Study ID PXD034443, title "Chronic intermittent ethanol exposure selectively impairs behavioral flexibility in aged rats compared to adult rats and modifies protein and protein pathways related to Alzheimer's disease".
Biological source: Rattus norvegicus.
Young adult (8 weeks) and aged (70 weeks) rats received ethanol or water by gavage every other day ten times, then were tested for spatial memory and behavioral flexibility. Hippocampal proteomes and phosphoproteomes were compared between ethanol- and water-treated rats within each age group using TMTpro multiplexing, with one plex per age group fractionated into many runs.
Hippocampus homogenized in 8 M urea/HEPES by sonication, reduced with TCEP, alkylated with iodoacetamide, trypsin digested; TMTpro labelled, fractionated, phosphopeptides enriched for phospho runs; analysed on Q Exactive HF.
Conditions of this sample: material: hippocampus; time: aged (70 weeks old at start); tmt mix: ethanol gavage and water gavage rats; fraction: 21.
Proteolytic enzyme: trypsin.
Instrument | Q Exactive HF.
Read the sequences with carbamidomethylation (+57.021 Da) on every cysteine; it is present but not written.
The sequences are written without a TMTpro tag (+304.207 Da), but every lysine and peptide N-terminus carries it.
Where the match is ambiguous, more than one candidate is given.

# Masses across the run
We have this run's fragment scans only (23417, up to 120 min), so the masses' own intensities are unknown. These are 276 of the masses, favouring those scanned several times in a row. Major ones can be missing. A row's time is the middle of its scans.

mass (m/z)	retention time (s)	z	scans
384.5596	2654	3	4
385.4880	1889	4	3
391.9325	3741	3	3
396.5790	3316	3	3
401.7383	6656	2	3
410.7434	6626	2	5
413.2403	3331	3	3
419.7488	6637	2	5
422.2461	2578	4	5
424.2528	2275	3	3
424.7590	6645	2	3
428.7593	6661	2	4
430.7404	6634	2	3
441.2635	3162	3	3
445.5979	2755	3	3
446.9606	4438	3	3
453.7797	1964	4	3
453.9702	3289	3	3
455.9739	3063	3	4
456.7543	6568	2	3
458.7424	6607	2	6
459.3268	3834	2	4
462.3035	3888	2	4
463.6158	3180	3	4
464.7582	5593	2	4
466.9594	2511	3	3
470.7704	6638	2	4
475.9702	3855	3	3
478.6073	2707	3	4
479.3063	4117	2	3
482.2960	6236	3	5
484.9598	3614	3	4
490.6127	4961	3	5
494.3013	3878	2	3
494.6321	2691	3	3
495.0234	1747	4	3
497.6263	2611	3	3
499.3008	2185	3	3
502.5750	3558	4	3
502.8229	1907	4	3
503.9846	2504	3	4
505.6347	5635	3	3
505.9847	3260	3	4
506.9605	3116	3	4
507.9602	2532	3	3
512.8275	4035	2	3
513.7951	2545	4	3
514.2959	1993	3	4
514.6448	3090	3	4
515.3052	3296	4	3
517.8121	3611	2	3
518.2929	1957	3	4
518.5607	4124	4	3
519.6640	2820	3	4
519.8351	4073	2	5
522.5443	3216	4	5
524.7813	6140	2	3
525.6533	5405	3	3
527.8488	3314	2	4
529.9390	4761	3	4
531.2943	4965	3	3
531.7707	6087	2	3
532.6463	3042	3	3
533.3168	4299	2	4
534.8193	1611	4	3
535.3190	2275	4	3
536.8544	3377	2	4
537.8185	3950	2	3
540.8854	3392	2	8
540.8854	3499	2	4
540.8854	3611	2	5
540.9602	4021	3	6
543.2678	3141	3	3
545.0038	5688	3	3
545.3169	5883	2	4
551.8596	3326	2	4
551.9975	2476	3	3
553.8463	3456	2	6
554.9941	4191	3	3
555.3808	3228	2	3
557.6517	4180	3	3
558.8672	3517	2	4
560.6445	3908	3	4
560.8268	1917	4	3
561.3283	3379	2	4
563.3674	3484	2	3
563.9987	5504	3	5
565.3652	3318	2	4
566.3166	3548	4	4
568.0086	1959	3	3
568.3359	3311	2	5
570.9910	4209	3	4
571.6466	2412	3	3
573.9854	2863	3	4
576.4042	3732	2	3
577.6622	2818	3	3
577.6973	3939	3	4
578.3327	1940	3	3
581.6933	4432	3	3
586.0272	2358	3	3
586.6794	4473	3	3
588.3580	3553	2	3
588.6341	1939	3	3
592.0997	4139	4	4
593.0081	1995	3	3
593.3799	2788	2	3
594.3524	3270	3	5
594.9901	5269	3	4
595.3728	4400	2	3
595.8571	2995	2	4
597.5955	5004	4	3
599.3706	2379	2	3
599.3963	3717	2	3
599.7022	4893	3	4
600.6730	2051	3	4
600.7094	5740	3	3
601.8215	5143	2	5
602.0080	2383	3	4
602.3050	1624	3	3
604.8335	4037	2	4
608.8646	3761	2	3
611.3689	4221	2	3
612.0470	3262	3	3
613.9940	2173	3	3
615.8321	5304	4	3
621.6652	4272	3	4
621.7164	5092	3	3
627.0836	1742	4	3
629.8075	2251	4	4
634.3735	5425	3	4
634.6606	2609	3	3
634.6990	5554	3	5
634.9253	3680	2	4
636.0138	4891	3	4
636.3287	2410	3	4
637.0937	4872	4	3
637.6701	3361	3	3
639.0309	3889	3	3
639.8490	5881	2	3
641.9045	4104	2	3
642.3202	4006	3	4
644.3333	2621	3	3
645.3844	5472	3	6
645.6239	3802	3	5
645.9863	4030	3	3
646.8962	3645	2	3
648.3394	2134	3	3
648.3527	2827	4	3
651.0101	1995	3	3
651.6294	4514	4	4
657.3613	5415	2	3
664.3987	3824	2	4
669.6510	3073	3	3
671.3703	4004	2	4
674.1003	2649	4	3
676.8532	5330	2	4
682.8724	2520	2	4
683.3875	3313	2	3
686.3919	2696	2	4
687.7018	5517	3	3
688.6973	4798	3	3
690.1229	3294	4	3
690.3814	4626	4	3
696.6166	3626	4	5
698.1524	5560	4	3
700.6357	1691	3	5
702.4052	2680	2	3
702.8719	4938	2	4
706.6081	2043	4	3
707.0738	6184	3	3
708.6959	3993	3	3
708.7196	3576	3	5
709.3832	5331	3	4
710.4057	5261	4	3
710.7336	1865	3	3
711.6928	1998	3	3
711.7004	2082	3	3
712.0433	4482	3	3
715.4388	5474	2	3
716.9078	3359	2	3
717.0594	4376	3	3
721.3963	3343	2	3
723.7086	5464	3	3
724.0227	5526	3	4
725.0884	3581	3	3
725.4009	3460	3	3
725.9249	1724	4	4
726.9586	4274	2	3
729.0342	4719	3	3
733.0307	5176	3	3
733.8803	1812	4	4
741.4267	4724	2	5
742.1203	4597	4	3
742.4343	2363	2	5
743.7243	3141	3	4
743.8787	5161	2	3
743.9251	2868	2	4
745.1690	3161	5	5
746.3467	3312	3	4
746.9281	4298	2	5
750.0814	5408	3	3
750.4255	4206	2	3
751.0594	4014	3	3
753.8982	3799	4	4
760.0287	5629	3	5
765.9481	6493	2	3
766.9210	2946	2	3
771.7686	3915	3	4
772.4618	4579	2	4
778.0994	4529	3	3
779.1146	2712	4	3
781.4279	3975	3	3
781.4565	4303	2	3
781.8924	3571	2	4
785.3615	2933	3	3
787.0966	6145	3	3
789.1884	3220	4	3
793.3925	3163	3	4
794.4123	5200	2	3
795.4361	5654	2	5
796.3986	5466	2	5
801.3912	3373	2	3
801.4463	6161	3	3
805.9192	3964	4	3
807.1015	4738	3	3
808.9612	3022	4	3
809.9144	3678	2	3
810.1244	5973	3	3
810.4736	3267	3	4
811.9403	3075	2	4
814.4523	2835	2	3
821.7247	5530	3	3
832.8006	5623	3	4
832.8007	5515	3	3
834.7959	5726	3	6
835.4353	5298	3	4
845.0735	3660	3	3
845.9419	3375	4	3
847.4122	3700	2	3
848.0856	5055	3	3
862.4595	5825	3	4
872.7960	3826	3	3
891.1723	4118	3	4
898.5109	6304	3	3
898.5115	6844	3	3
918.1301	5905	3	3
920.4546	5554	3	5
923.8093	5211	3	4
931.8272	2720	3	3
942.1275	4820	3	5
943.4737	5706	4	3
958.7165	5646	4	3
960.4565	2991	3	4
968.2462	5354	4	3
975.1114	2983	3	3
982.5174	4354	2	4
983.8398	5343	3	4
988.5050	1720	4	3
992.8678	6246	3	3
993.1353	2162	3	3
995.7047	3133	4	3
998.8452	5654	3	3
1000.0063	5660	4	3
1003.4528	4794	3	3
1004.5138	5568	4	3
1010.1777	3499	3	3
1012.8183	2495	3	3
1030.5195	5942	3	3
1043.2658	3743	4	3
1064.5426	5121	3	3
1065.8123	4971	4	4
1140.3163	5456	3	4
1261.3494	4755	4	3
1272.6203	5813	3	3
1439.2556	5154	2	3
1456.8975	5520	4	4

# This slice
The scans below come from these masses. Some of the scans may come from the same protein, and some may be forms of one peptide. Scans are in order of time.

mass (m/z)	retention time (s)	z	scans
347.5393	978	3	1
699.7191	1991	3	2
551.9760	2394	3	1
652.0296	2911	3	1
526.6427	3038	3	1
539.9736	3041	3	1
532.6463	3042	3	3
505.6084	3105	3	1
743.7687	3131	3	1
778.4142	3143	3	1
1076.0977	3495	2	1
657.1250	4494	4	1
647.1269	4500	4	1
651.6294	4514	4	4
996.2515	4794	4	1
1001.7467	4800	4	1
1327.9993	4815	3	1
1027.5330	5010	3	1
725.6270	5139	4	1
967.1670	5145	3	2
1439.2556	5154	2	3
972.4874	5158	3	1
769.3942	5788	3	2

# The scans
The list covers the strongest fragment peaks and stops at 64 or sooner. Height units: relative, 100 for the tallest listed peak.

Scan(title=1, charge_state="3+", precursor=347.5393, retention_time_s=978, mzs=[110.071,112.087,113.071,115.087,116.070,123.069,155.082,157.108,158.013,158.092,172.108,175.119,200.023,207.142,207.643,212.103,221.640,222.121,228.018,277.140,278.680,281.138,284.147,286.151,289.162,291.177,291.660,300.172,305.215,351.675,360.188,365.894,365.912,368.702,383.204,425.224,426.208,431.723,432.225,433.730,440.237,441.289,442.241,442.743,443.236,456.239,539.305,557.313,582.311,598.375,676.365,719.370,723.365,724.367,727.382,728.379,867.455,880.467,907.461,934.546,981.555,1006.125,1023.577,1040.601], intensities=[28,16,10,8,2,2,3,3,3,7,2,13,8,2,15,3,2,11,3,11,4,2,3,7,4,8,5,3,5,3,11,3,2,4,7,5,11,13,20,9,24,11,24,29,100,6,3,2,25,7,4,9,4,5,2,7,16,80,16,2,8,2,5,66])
Sequence: HRPGGGR
Match probability: 0.90
Other candidates: n/a
Protein: Microtubule-associated protein 2 (Map2, P15146)
Annotated peaks:
110.071  imm. H
112.087  imm. R-NH3
157.108  y1-H2O
158.092  y1-NH3
175.119  y1
212.103  internal PGG
221.640  b1++
222.121  y5++
289.162  y3
291.177  b2-NH3++
291.660  y6-NH3++
300.172  y6++
305.215  intact tag
426.208  y5-NH3
443.236  y5
582.311  y6-NH3
598.375  b2
1040.601  parent

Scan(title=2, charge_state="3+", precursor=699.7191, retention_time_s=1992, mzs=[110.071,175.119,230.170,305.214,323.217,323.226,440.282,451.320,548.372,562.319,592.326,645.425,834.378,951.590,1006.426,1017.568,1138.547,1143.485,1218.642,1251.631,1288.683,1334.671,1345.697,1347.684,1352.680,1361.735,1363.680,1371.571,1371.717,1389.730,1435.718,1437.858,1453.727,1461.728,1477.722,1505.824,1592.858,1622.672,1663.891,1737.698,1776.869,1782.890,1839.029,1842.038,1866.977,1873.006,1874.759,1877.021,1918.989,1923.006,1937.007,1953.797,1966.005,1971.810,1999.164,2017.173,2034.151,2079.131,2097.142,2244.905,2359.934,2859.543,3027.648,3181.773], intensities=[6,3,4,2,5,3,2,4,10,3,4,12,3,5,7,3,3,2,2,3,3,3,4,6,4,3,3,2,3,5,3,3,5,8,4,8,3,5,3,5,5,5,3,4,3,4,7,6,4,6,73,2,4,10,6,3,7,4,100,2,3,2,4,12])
Sequence: EASPPSSADKSGLSR
Match probability: 0.90
Other candidates: n/a
Protein: Microtubule-associated protein 2 (Map2, P15146)
Annotated peaks:
175.119  y1
305.214  intact tag
592.326  b3
951.590  y6
1505.824  y12
1592.858  y13
1663.891  y14
2097.142  parent

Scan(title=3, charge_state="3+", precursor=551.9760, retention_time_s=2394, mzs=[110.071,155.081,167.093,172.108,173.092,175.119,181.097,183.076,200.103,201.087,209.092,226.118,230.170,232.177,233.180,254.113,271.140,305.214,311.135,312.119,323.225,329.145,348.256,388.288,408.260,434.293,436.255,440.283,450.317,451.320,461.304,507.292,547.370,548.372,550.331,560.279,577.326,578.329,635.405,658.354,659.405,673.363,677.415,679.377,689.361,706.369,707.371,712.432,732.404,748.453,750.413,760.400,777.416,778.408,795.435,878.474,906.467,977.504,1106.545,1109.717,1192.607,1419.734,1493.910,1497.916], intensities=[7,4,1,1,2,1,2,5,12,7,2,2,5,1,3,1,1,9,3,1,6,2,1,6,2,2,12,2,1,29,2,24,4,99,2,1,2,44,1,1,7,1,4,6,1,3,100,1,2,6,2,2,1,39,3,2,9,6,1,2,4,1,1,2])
Sequence: MAAEAQAEPK
Match probability: 0.99
Other candidates: n/a
Protein: Microtubule-associated protein 2 (Map2, P15146)
Annotated peaks:
172.108  internal AQ-CO
173.092  internal AE-CO
183.076  internal AE-H2O
200.103  internal AQ
201.087  internal AE
271.140  internal AQA
305.214  intact tag
311.135  internal EAQ-H2O
329.145  internal EAQ
408.260  a1
434.293  y1-NH3
436.255  b1
451.320  y1
507.292  b2
548.372  y2
550.331  a3
578.329  b3
659.405  y3-H2O
677.415  y3
679.377  a4
689.361  b4-H2O
707.371  b4
748.453  y4
750.413  a5
760.400  b5-H2O
778.408  b5
878.474  a6
906.467  b6
977.504  b7
1106.545  b8

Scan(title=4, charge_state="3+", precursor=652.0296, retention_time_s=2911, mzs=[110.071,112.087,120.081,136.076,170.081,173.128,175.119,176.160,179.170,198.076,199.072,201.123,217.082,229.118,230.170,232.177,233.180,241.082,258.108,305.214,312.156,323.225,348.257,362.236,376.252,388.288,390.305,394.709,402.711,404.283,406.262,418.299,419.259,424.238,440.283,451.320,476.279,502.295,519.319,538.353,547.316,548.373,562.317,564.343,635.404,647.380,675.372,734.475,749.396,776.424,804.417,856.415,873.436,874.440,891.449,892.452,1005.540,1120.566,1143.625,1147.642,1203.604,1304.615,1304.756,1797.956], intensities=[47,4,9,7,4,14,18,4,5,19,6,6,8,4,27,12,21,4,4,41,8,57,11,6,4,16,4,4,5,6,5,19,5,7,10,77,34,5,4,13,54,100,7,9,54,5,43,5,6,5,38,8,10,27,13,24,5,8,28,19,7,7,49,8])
Sequence: GNAQESLDTVSPK
Match probability: 0.99
Other candidates: n/a
Protein: Microtubule-associated protein 2 (Map2, P15146)
Annotated peaks:
173.128  internal SL-CO
199.072  internal ES-H2O
201.123  internal SL
217.082  internal ES
229.118  internal LD
258.108  internal QE
305.214  intact tag
362.236  b1
451.320  y1
476.279  b2
519.319  a3
547.316  b3
548.373  y2
635.404  y3
647.380  a4
675.372  b4
734.475  y4
776.424  a5
804.417  b5
873.436  b6-H2O
891.449  b6

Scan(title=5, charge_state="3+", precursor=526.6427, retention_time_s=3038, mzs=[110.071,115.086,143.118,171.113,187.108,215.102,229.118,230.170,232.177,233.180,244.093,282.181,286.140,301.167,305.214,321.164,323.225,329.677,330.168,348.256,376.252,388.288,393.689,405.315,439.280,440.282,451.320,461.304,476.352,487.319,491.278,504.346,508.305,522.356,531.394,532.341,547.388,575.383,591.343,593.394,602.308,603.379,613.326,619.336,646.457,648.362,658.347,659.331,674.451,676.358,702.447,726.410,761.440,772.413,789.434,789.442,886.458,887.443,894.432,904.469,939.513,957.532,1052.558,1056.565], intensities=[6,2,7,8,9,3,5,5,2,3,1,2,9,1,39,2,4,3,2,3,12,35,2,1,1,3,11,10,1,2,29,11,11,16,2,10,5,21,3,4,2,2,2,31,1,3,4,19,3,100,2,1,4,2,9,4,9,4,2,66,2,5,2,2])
Sequence: unassigned

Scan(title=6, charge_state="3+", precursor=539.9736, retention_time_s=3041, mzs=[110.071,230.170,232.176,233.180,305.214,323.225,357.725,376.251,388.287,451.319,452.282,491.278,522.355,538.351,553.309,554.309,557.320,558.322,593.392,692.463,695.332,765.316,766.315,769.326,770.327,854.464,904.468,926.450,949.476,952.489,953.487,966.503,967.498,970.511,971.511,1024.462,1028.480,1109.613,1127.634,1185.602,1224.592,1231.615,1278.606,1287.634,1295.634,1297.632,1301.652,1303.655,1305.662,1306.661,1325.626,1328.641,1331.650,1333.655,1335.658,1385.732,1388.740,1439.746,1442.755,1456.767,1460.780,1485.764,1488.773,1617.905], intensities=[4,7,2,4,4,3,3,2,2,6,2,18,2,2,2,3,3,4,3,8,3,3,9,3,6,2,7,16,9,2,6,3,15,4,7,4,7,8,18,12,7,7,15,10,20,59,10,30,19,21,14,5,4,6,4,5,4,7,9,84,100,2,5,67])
Sequence: ADQGLDVAAK with a sodium ion in place of a proton (+21.982 Da) (unlocalised)
Match probability: 0.40
Other candidates: anything else - 0.60
Protein: Microtubule-associated protein 2 (Map2, P15146), if the peptide is right
Annotated peaks:
305.214  intact tag
376.251  b1
451.319  y1
491.278  b2
522.355  y2
593.392  y3
692.463  y4
926.450  b6
1109.613  y8-H2O
1127.634  y8
1617.905  parent

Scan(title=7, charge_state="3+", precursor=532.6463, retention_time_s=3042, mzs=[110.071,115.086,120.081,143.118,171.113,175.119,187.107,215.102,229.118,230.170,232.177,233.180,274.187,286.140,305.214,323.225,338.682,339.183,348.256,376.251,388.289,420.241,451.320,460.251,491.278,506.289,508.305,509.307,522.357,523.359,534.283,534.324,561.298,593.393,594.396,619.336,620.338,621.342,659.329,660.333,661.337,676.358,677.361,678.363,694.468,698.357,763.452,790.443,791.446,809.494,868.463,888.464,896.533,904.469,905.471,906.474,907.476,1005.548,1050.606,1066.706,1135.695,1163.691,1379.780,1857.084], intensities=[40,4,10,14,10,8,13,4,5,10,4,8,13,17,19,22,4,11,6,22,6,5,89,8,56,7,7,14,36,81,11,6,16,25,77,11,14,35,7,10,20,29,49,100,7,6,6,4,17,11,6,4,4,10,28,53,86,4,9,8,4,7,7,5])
Sequence: ADQGLDVAAK
Match probability: 0.99
Other candidates: n/a
Protein: Microtubule-associated protein 2 (Map2, P15146)
Annotated peaks:
286.140  internal GLD
305.214  intact tag
348.256  a1
376.251  b1
451.320  y1
491.278  b2
522.357  y2
593.393  y3
619.336  b3
659.329  b4-NH3
676.358  b4
904.469  b6

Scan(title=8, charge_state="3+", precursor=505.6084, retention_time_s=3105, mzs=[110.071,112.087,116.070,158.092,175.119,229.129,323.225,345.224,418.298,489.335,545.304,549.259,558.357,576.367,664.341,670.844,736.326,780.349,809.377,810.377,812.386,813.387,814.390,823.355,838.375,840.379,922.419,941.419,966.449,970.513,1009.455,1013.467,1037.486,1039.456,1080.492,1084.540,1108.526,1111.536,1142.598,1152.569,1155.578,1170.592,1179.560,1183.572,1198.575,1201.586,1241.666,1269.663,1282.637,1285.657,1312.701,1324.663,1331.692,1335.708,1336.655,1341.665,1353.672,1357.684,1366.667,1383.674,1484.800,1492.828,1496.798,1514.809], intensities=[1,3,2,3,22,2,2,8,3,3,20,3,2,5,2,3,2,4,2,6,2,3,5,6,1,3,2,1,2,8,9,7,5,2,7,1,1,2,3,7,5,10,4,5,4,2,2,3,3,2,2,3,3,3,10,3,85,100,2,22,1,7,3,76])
Sequence: LASVSADAEVAR and a sodium ion in place of a proton (+21.982 Da), position not fixed by the fragments
Match probability: 0.90
Other candidates: n/a
Protein: Microtubule-associated protein 2 (Map2, P15146)
Annotated peaks:
112.087  imm. R-NH3
158.092  y1-NH3
175.119  y1
229.129  y2-NH3
345.224  y3
418.298  b1
489.335  b2
545.304  y5
549.259  y11++
558.357  b3-H2O
576.367  b3
736.326  y7-NH3
823.355  y8-NH3
840.379  y8
922.419  y9-NH3
970.513  b7
1009.455  y10-NH3
1080.492  y11-NH3
1142.598  a9
1170.592  b9
1241.666  a10
1269.663  b10
1514.809  parent

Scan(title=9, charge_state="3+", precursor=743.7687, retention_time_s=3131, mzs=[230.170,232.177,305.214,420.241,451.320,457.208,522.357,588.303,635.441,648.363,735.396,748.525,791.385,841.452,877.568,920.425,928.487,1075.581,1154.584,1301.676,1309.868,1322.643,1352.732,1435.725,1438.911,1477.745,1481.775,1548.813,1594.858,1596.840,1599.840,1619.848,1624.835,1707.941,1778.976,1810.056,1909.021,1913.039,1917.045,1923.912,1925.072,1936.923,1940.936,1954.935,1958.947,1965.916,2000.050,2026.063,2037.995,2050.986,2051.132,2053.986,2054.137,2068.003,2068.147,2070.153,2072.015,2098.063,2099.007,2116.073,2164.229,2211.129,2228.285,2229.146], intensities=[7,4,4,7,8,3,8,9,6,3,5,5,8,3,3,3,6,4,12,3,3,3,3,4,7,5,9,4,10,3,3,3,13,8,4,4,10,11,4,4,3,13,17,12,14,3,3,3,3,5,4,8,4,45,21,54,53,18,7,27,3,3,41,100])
Sequence: N[Deamidated]QQDEKELLAK
Match probability: 0.90
Other candidates: n/a
Protein: Microtubule-associated protein 2 (Map2, P15146)
Annotated peaks:
305.214  intact tag
420.241  b1
451.320  y1
522.357  y2
635.441  y3
648.363  a3
748.525  y4
791.385  b4
877.568  y5
920.425  b5
1309.868  y6
1352.732  b6
1438.911  y7
1481.775  b7
1594.858  b8
1707.941  b9
1778.976  b10
1810.056  y10

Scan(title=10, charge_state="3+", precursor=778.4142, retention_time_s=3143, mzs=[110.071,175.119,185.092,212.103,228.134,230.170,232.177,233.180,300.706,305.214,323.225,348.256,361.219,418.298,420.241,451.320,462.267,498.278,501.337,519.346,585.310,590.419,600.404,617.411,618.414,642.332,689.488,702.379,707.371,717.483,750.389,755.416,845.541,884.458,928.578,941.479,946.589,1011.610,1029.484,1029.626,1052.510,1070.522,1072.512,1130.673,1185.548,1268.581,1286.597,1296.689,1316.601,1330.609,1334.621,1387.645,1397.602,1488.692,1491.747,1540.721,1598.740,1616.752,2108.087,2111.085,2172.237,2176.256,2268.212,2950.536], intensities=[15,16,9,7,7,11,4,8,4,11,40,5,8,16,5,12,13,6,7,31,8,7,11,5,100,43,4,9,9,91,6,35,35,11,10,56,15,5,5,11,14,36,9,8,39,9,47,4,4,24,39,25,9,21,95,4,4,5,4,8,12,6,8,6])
Sequence: ITVVQTTTDEGELGSHSVR
Match probability: 0.99
Other candidates: n/a
Protein: Microtubule-associated protein 2 (Map2, P15146)
Annotated peaks:
110.071  imm. H
175.119  y1
228.134  internal VQ
305.214  intact tag
361.219  y3
418.298  b1
498.278  y4
501.337  b2-H2O
519.346  b2
585.310  y5
590.419  a3
600.404  b3-H2O
618.414  b3
642.332  y6
689.488  a4
717.483  b4
755.416  y7
845.541  b5
884.458  y8
928.578  b6-H2O
941.479  y9
946.589  b6
1029.626  b7-H2O
1052.510  y10-H2O
1070.522  y10
1130.673  b8-H2O
1185.548  y11
1268.581  y12-H2O
1286.597  y12
1387.645  y13
1488.692  y14
1598.740  y15-H2O
1616.752  y15

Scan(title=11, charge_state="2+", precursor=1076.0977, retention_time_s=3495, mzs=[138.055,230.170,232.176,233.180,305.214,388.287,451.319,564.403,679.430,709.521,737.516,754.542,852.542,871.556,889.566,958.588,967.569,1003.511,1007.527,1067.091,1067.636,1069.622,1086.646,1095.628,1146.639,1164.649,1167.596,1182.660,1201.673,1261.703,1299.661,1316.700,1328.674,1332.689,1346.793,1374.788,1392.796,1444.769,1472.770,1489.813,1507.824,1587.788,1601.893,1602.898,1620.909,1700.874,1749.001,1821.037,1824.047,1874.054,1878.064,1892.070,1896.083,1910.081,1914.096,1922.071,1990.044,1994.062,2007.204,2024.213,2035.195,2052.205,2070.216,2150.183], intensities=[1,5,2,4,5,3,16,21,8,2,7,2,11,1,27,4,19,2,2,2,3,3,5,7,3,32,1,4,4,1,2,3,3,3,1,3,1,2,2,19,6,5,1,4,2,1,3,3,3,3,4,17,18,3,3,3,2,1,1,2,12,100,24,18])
Sequence: KDDQS[Phospho]PLDIK
Match probability: 0.99
Other candidates: n/a
Protein: Microtubule-associated protein 2 (Map2, P15146)
Annotated peaks:
305.214  intact tag
451.319  y1
564.403  y2
679.430  y3
709.521  a1
737.516  b1
852.542  b2
871.556  y5-H2O
889.566  y5
958.588  y6-H3PO4
967.569  b3
1067.091  parent-H2O++
1067.636  a4
1086.646  y7-H3PO4
1095.628  b4
1164.649  b5-H3PO4
1167.596  y7-NH3
1201.673  y8-H3PO4
1261.703  b6-H3PO4
1299.661  y8
1316.700  y9-H3PO4
1374.788  b7-H3PO4
1444.769  a7
1472.770  b7
1489.813  b8-H3PO4
1587.788  b8
1602.898  b9-H3PO4
1700.874  b9

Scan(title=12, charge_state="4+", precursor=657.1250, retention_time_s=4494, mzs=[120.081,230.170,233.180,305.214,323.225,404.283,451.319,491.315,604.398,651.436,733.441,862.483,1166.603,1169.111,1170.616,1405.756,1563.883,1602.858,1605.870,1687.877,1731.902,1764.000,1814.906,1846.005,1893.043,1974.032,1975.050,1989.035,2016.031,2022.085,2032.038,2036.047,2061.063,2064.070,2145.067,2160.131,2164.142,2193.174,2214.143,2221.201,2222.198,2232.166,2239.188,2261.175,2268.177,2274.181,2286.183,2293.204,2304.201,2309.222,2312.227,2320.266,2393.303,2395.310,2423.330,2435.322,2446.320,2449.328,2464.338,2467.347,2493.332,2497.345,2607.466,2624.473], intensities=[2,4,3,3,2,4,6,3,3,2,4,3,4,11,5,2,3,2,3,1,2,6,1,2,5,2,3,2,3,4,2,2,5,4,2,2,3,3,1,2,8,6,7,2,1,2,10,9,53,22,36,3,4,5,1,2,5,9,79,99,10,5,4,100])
Sequence: VSIEETVAKEEESLK and a sodium ion in place of a proton (+21.982 Da), position not fixed by the fragments
Match probability: 0.40
Other candidates: anything else - 0.60
Protein: Microtubule-associated protein 2 (Map2, P15146), if the peptide is right
Annotated peaks:
305.214  intact tag
404.283  b1
451.319  y1
491.315  b2
604.398  b3
651.436  y3
733.441  b4
862.483  b5
1563.883  y8
1764.000  y10
1846.005  b11
1893.043  y11
1975.050  b12
2022.085  y12
2222.198  y14

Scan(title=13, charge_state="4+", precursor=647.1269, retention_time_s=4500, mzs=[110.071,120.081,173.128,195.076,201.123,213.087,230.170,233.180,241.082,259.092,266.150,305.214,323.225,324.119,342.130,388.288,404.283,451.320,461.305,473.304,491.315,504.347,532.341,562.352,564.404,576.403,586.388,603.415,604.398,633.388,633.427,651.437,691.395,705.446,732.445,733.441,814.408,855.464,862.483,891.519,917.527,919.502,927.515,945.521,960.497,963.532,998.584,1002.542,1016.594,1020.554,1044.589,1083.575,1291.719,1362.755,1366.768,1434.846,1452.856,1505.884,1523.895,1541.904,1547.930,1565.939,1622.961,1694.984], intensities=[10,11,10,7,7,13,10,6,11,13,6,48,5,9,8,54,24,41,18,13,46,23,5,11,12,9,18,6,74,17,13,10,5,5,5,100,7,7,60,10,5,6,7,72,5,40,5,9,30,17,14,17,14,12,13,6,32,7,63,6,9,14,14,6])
Sequence: VSIEETVAKEEES[Dehydrated]LK
Match probability: 0.30
Other candidates: VSIEETVAKEE[Dehydrated]ESLK - 0.30; VSIEETVAKEEE[Dehydrated]SLK - 0.20; VSIEETVAKE[Dehydrated]EESLK - 0.10
Localization is not certain.
Protein: Microtubule-associated protein 2 (Map2, P15146)
Annotated peaks for the first candidate:
173.128  internal SI-CO
201.123  internal SI
241.082  internal EE-H2O
259.092  internal EE
305.214  intact tag
404.283  b1
451.320  y1
473.304  b2-H2O
491.315  b2
504.347  internal AK
562.352  internal KE
564.404  y2
576.403  a3
586.388  b3-H2O
603.415  internal VAK
604.398  b3
633.388  internal AKE
633.427  y3
691.395  internal KEE
705.446  a4
733.441  b4
862.483  b5
945.521  b6-H2O
963.532  b6
1002.542  y6-H2O
1020.554  y6
1044.589  b7-H2O
1434.846  y7-H2O
1452.856  y7
1505.884  y8-H2O
1523.895  y8
1547.930  b9-H2O
1565.939  b9
1622.961  y9
1694.984  b10

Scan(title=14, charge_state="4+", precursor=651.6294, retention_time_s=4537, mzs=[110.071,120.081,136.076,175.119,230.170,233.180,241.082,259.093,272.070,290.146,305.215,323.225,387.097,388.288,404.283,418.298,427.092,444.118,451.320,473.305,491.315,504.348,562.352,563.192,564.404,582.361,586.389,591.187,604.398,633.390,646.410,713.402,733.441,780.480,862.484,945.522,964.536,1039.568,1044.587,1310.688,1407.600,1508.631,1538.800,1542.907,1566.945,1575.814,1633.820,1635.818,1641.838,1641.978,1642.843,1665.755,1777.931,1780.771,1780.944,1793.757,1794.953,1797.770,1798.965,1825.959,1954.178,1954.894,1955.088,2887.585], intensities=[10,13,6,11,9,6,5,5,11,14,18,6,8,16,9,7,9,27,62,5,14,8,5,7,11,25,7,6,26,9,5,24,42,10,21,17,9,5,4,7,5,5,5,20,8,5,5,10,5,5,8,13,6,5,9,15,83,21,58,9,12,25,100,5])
Sequence: VSIEETVAKEEESLK
Match probability: 0.99
Other candidates: n/a
Protein: Microtubule-associated protein 2 (Map2, P15146)
Annotated peaks:
305.215  intact tag
404.283  b1
451.320  y1
473.305  b2-H2O
491.315  b2
564.404  y2
586.389  b3-H2O
604.398  b3
633.390  internal AKE
733.441  b4
780.480  y4
862.484  b5
945.522  b6-H2O
1044.587  b7-H2O

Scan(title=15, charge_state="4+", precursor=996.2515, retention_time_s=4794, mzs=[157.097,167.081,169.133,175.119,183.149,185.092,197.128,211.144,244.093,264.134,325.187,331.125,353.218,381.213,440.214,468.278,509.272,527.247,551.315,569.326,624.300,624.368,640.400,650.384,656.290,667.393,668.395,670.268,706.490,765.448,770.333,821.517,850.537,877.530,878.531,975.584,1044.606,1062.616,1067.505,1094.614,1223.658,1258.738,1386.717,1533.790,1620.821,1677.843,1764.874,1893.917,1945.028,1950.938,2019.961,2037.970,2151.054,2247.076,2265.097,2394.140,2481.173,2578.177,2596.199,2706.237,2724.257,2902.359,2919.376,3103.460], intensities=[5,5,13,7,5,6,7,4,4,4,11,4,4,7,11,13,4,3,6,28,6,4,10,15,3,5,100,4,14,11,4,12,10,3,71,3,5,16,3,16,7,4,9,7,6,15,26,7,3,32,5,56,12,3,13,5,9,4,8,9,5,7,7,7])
Sequence: YTVPLPSPVQDSENLSGESGSFYEGTDDKVR
Match probability: 0.99
Other candidates: n/a
Protein: Microtubule-associated protein 2 (Map2, P15146)
Annotated peaks:
157.097  internal PS-CO
167.081  internal PS-H2O
169.133  internal VP-CO
175.119  y1
183.149  internal PL-CO
185.092  internal PS
197.128  internal VP
211.144  internal PL
244.093  internal QD
325.187  internal PVQ
331.125  internal QDS
381.213  internal PSPV
440.214  internal PVQD
468.278  b1
509.272  internal PSPVQ
527.247  internal PVQDS
551.315  b2-H2O
569.326  b2
624.300  internal PSPVQD
640.400  a3
650.384  b3-H2O
656.290  internal PVQDSE
668.395  b3
706.490  y3
765.448  b4
821.517  y4
850.537  a5
878.531  b5
975.584  b6
1044.606  b7-H2O
1062.616  b7
1094.614  y7
1223.658  y8
1258.738  b9
1386.717  y9
1533.790  y10
1620.821  y11
1677.843  y12
1764.874  y13
1893.917  y14
1945.028  b15
1950.938  y15
2019.961  y16-H2O
2037.970  y16
2151.054  y17
2247.076  y18-H2O
2265.097  y18
2394.140  y19
2481.173  y20
2578.177  y21-H2O
2596.199  y21
2706.237  y22-H2O
2724.257  y22
2902.359  y24-H2O

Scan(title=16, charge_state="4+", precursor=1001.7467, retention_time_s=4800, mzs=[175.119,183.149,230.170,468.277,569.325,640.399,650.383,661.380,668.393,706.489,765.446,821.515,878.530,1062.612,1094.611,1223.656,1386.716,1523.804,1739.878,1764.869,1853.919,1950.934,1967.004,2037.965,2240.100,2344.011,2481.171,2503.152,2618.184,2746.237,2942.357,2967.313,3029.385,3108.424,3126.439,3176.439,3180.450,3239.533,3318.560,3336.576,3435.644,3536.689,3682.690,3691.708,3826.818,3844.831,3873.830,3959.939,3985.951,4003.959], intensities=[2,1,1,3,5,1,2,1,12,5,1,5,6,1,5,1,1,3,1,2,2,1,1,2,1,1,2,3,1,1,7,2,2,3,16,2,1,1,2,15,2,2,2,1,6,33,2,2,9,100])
Against scan 15, this peptide measures about 21.98 Da heavier. Shared peaks include that scan's y3, y4, y7, y8, y9, y13, y15 and y16. Moved by the same mass: scan 15's b15 to 1967.004, y20 to 2503.152, y21 to 2618.184, y22 to 2746.237.
Sequence: YTVPLPSPVQDSENLSGESGSFYEGTDDKVR plus a sodium ion in place of a proton (+21.982 Da), site not determined
Match probability: 0.90
Other candidates: n/a
Protein: Microtubule-associated protein 2 (Map2, P15146)
Annotated peaks:
175.119  y1
468.277  b1
569.325  b2
640.399  a3
650.383  b3-H2O
668.393  b3
706.489  y3
765.446  b4
821.515  y4
878.530  b5
1062.612  b7
1094.611  y7
1223.656  y8
1386.716  y9
1739.878  b13
1764.869  y13
1853.919  b14
1950.934  y15
1967.004  b15
2037.965  y16
2240.100  b18
2503.152  y20
2618.184  y21
2746.237  y22
2942.357  y24
3029.385  y25
3108.424  y26-H2O
3126.439  y26
3239.533  y27
3318.560  y28-H2O
3336.576  y28
3435.644  y29
3536.689  y30
4003.959  parent

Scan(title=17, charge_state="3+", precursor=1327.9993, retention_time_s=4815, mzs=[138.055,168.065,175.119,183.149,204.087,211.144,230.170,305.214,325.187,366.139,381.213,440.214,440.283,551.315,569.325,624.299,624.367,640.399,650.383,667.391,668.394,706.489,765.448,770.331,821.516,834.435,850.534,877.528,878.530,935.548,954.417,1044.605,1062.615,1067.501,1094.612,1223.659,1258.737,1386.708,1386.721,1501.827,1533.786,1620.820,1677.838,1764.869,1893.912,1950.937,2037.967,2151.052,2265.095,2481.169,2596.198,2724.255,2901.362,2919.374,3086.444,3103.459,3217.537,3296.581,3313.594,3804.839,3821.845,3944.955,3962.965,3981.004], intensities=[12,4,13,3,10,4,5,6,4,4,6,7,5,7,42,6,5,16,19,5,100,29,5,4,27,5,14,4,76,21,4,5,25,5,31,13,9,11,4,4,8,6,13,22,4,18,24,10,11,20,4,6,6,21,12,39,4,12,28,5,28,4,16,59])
Same neutral mass as scan 15, at another charge and at about the same time. The peaks in common include that scan's y14, y15, y16, y17, y18, y20, y21 and y22.
Sequence: YTVPLPSPVQDSENLSGESGSFYEGTDDKVR
Match probability: 0.99
Other candidates: n/a
Protein: Microtubule-associated protein 2 (Map2, P15146)
Annotated peaks:
175.119  y1
183.149  internal PL-CO
211.144  internal PL
305.214  intact tag
325.187  internal PVQ
381.213  internal PSPV
440.214  internal PVQD
440.283  a1
551.315  b2-H2O
569.325  b2
624.299  internal PSPVQD
640.399  a3
650.383  b3-H2O
668.394  b3
706.489  y3
765.448  b4
821.516  y4
850.534  a5
878.530  b5
1044.605  b7-H2O
1062.615  b7
1094.612  y7
1223.659  y8
1258.737  b9
1386.721  y9
1501.827  b11
1533.786  y10
1620.820  y11
1677.838  y12
1764.869  y13
1893.912  y14
1950.937  y15
2037.967  y16
2151.052  y17
2265.095  y18
2481.169  y20
2596.198  y21
2724.255  y22
3086.444  y26-H2O
3217.537  y27
3296.581  y28-H2O

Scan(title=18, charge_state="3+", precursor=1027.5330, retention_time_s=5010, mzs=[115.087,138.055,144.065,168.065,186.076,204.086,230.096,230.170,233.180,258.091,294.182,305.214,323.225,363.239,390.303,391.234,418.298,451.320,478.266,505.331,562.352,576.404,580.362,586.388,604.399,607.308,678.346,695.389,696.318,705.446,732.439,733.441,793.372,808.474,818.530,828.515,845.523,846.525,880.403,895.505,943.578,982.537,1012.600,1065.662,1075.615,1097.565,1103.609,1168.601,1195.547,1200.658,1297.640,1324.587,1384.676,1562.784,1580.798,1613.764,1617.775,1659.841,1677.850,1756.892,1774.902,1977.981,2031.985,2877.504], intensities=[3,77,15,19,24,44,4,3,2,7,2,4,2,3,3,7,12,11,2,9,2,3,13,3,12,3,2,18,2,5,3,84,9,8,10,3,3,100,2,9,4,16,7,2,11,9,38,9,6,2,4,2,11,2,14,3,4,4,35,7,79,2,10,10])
Sequence: LSVEIPCPPPVSEADSSIDEK and O-linked sugar of composition HexNAc1 (+203.079 Da), position not fixed by the fragments
Match probability: 0.90
Other candidates: n/a
Protein: Microtubule-associated protein 2 (Map2, P15146)
Annotated peaks:
138.055  oxonium HexNAc fragment
144.065  oxonium HexNAc fragment
168.065  oxonium HexNAc-2H2O
186.076  oxonium HexNAc-H2O
204.086  oxonium HexNAc
230.096  internal PC-CO
258.091  internal PC
294.182  internal PPV
305.214  intact tag
390.303  a1
391.234  internal PPPV
418.298  b1
451.320  y1
478.266  internal PPPVS
505.331  b2
562.352  y2-H2O
576.404  a3
580.362  y2
586.388  b3-H2O
604.399  b3
607.308  internal PPPVSE
695.389  y3
705.446  a4
733.441  b4
808.474  y4
818.530  a5
828.515  b5-H2O
846.525  b5
895.505  y5
943.578  b6
982.537  y6
1075.615  a7
1097.565  y7
1103.609  b7
1168.601  y8
1200.658  b8
1297.640  y9
1384.676  y10
1562.784  y12-H2O
1580.798  y12
1659.841  y13-H2O
1677.850  y13
1756.892  y14-H2O
1774.902  y14
2031.985  y16
2877.504  Y0

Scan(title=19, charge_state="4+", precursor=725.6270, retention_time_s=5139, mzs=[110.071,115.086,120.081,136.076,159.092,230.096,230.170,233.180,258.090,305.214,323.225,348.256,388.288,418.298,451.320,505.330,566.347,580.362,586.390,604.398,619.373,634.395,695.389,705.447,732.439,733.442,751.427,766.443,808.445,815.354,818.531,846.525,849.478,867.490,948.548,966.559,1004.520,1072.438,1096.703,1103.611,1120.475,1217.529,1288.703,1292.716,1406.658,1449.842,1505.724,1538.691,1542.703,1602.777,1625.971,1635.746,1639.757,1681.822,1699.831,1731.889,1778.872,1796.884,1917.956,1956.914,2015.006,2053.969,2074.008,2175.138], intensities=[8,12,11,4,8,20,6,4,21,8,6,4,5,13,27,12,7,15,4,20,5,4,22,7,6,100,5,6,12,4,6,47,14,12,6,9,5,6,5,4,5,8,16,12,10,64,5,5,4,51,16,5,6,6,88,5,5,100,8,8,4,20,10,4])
Sequence: LSVEIPCPPPVSEADSSIDEK and a sodium ion in place of a proton (+21.982 Da), position not fixed by the fragments
Match probability: 0.90
Other candidates: n/a
Protein: Microtubule-associated protein 2 (Map2, P15146)
Annotated peaks:
230.096  internal PC-CO
258.090  internal PC
305.214  intact tag
418.298  b1
451.320  y1
505.330  b2
580.362  y2
586.390  b3-H2O
604.398  b3
695.389  y3
705.447  a4
733.442  b4
818.531  a5
846.525  b5
1103.611  b7
1406.658  y10
1505.724  y11
1602.777  y12
1681.822  y13-H2O
1699.831  y13
1731.889  b13
1778.872  y14-H2O
1796.884  y14
1917.956  b15
1956.914  y15
2053.969  y16
2074.008  b17-H2O

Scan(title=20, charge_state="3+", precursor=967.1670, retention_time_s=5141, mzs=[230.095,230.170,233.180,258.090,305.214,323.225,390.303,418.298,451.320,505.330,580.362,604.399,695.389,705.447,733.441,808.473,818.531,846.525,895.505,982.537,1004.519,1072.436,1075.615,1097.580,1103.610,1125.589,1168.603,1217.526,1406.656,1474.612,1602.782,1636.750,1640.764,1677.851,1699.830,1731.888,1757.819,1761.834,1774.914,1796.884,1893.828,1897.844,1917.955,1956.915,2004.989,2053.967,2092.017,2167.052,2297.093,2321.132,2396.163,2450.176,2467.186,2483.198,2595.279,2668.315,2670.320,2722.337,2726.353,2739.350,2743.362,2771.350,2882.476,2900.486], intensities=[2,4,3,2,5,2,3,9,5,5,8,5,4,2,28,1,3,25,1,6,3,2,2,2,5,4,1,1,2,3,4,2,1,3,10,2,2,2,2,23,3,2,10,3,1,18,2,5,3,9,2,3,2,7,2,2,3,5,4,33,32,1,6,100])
Same neutral mass as scan 19, in a different charge state and at about the same time. The peaks in common include that scan's y2, y3, y10, y12, y13, y14, y15 and y16.
Sequence: LSVEIPCPPPVSEADSSIDEK with a sodium ion in place of a proton (+21.982 Da); the site is not settled
Match probability: 0.90
Other candidates: n/a
Protein: Microtubule-associated protein 2 (Map2, P15146)
Annotated peaks:
230.095  internal PC-CO
258.090  internal PC
305.214  intact tag
390.303  a1
418.298  b1
451.320  y1
505.330  b2
580.362  y2
604.399  b3
695.389  y3
705.447  a4
733.441  b4
808.473  y4
818.531  a5
846.525  b5
895.505  y5
982.537  y6
1075.615  a7
1103.610  b7
1168.603  y8
1406.656  y10
1602.782  y12
1699.830  y13
1731.888  b13
1796.884  y14
1917.955  b15
1956.915  y15
2004.989  b16
2053.967  y16
2092.017  b17
2167.052  y17

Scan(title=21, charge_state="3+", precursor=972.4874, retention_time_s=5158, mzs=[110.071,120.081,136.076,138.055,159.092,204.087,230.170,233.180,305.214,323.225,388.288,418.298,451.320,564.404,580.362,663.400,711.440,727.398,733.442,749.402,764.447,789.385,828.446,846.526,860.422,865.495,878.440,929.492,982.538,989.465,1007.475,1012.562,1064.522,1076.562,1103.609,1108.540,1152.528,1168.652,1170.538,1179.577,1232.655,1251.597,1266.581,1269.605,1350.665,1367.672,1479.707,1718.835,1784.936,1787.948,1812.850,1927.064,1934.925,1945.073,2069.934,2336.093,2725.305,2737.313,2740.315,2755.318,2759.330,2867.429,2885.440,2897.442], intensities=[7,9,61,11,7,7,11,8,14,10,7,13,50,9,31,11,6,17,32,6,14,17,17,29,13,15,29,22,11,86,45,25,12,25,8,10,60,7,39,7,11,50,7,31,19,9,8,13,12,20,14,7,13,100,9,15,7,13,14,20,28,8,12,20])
Sequence: LSVEIPCPPPVSEADSSIDEK + a calcium ion in place of two protons (+37.947 Da) (site open)
Match probability: 0.40
Other candidates: anything else - 0.60
Protein: Microtubule-associated protein 2 (Map2, P15146), if the peptide is right
Annotated peaks:
305.214  intact tag
418.298  b1
451.320  y1
580.362  y2
733.442  b4
846.526  b5
982.538  y6
1103.609  b7
1812.850  y14
2069.934  y16
2336.093  b19

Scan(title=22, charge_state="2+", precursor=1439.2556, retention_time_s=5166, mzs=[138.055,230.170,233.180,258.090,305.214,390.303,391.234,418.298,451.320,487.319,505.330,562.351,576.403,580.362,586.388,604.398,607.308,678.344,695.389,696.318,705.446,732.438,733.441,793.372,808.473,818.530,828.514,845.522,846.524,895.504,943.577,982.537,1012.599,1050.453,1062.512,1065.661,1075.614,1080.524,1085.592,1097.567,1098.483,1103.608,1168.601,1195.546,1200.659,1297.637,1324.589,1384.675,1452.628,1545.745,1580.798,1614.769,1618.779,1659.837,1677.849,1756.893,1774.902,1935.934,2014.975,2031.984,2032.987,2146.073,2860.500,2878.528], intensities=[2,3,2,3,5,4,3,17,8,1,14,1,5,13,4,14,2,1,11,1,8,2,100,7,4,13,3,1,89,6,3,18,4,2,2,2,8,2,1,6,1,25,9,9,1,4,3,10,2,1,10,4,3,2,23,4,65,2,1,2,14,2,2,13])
Against scan 19, the neutral mass is about 21.98 Da lighter. Shared peaks include that scan's b2, b3, b4, b5, b7, y1, y2 and y3. Moved by the same mass: that scan's y10 to 1384.675, y12 to 1580.798, y13 to 1677.849, y14 to 1774.902, y16 to 2031.984.
Sequence: LSVEIPCPPPVSEADSSIDEK
Match probability: 0.99
Other candidates: n/a
Protein: Microtubule-associated protein 2 (Map2, P15146)
Annotated peaks:
258.090  internal PC
305.214  intact tag
390.303  a1
391.234  internal PPPV
418.298  b1
451.320  y1
487.319  b2-H2O
505.330  b2
562.351  y2-H2O
576.403  a3
580.362  y2
586.388  b3-H2O
604.398  b3
607.308  internal PPPVSE
695.389  y3
705.446  a4
733.441  b4
808.473  y4
818.530  a5
828.514  b5-H2O
846.524  b5
895.504  y5
943.577  b6
982.537  y6
1075.614  a7
1085.592  b7-H2O
1097.567  y7
1103.608  b7
1168.601  y8
1200.659  b8
1297.637  y9
1384.675  y10
1580.798  y12
1659.837  y13-H2O
1677.849  y13
1756.893  y14-H2O
1774.902  y14
2014.975  y16-NH3
2031.984  y16

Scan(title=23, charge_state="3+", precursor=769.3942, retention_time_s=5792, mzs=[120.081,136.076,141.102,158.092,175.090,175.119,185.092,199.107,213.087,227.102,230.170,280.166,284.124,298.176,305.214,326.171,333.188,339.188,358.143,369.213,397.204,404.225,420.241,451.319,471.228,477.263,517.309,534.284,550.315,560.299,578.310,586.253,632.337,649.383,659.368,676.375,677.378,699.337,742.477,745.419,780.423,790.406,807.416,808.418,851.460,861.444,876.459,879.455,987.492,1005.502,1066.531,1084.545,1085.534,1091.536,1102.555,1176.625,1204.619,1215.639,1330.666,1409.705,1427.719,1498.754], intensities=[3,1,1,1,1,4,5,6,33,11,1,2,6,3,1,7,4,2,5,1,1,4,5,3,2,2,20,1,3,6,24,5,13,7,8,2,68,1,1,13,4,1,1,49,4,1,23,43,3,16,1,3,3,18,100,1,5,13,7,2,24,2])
Sequence: N[Deamidated]GTVMAPDLPEMLDLAGTR
Match probability: 0.99
Other candidates: n/a
Protein: Microtubule-associated protein 2 (Map2, P15146)
Annotated peaks:
158.092  y1-NH3
175.119  y1
185.092  internal PD-CO
199.107  internal PE-CO
213.087  internal PD
227.102  internal PE
284.124  internal APD
305.214  intact tag
326.171  internal PDL
333.188  y3
358.143  internal PEM
404.225  y4
420.241  b1
471.228  internal LPEM
477.263  b2
517.309  y5
550.315  a3
560.299  b3-H2O
578.310  b3
586.253  internal PEMLD
632.337  y6
649.383  a4
659.368  b4-H2O
677.378  b4
699.337  internal PEMLDL
745.419  y7
780.423  a5
790.406  b5-H2O
808.418  b5
851.460  a6
861.444  b6-H2O
876.459  y8
879.455  b6
987.492  y9-H2O
1005.502  y9
1084.545  y10-H2O
1085.534  y10-NH3
1091.536  b8
1102.555  y10
1176.625  a9
1204.619  b9
1215.639  y11
1330.666  y12
1409.705  y13-H2O
1427.719  y13
1498.754  y14

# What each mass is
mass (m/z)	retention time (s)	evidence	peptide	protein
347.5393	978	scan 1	HRPGGGR	Map2
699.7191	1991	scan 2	EASPPSSADKSGLSR	Map2
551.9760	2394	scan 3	MAAEAQAEPK	Map2
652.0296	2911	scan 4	GNAQESLDTVSPK	Map2
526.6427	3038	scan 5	unlabelled	-
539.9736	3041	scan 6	ADQGLDVAAK with a sodium ion in place of a proton (+21.982 Da); the site is not settled (only a guess)	Map2, if the peptide is right
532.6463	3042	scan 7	ADQGLDVAAK	Map2
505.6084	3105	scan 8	LASVSADAEVAR + a sodium ion in place of a proton (+21.982 Da) (site open)	Map2
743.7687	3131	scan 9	N[Deamidated]QQDEKELLAK	Map2
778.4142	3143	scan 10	ITVVQTTTDEGELGSHSVR	Map2
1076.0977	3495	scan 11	KDDQS[Phospho]PLDIK	Map2
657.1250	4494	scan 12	VSIEETVAKEEESLK with a sodium ion in place of a proton (+21.982 Da) (unlocalised) (only a guess)	Map2, if the peptide is right
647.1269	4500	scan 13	VSIEETVAKEEES[Dehydrated]LK (site uncertain)	Map2
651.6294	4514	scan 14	VSIEETVAKEEESLK	Map2
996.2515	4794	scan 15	YTVPLPSPVQDSENLSGESGSFYEGTDDKVR	Map2
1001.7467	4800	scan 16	YTVPLPSPVQDSENLSGESGSFYEGTDDKVR with a sodium ion in place of a proton (+21.982 Da) (unlocalised)	Map2
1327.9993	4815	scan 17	YTVPLPSPVQDSENLSGESGSFYEGTDDKVR	Map2
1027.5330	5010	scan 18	LSVEIPCPPPVSEADSSIDEK with O-linked sugar of composition HexNAc1 (+203.079 Da); the site is not settled	Map2
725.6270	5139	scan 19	LSVEIPCPPPVSEADSSIDEK plus a sodium ion in place of a proton (+21.982 Da), site not determined	Map2
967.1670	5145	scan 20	LSVEIPCPPPVSEADSSIDEK and a sodium ion in place of a proton (+21.982 Da), position not fixed by the fragments	Map2
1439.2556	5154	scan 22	LSVEIPCPPPVSEADSSIDEK	Map2
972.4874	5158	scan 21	LSVEIPCPPPVSEADSSIDEK + a calcium ion in place of two protons (+37.947 Da) (site open) (only a guess)	Map2, if the peptide is right
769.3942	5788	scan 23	N[Deamidated]GTVMAPDLPEMLDLAGTR	Map2

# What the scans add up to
- Scans 1, 2, 3, 4, 7, 8, 9, 10, 11, 13, 14, 15, 16, 17, 18, 19, 20, 22 and 23: 13 peptides of Microtubule-associated protein 2 (Map2, P15146). These scans cover residues 448-462, 600-623, 802-820, 823-834, 878-908, 937-951, 1037-1056, 1176-1196, 1299-1317, 1341-1350 and 1750-1756 of its 1861 residues. Scans 6, 12 and 21 may belong here too.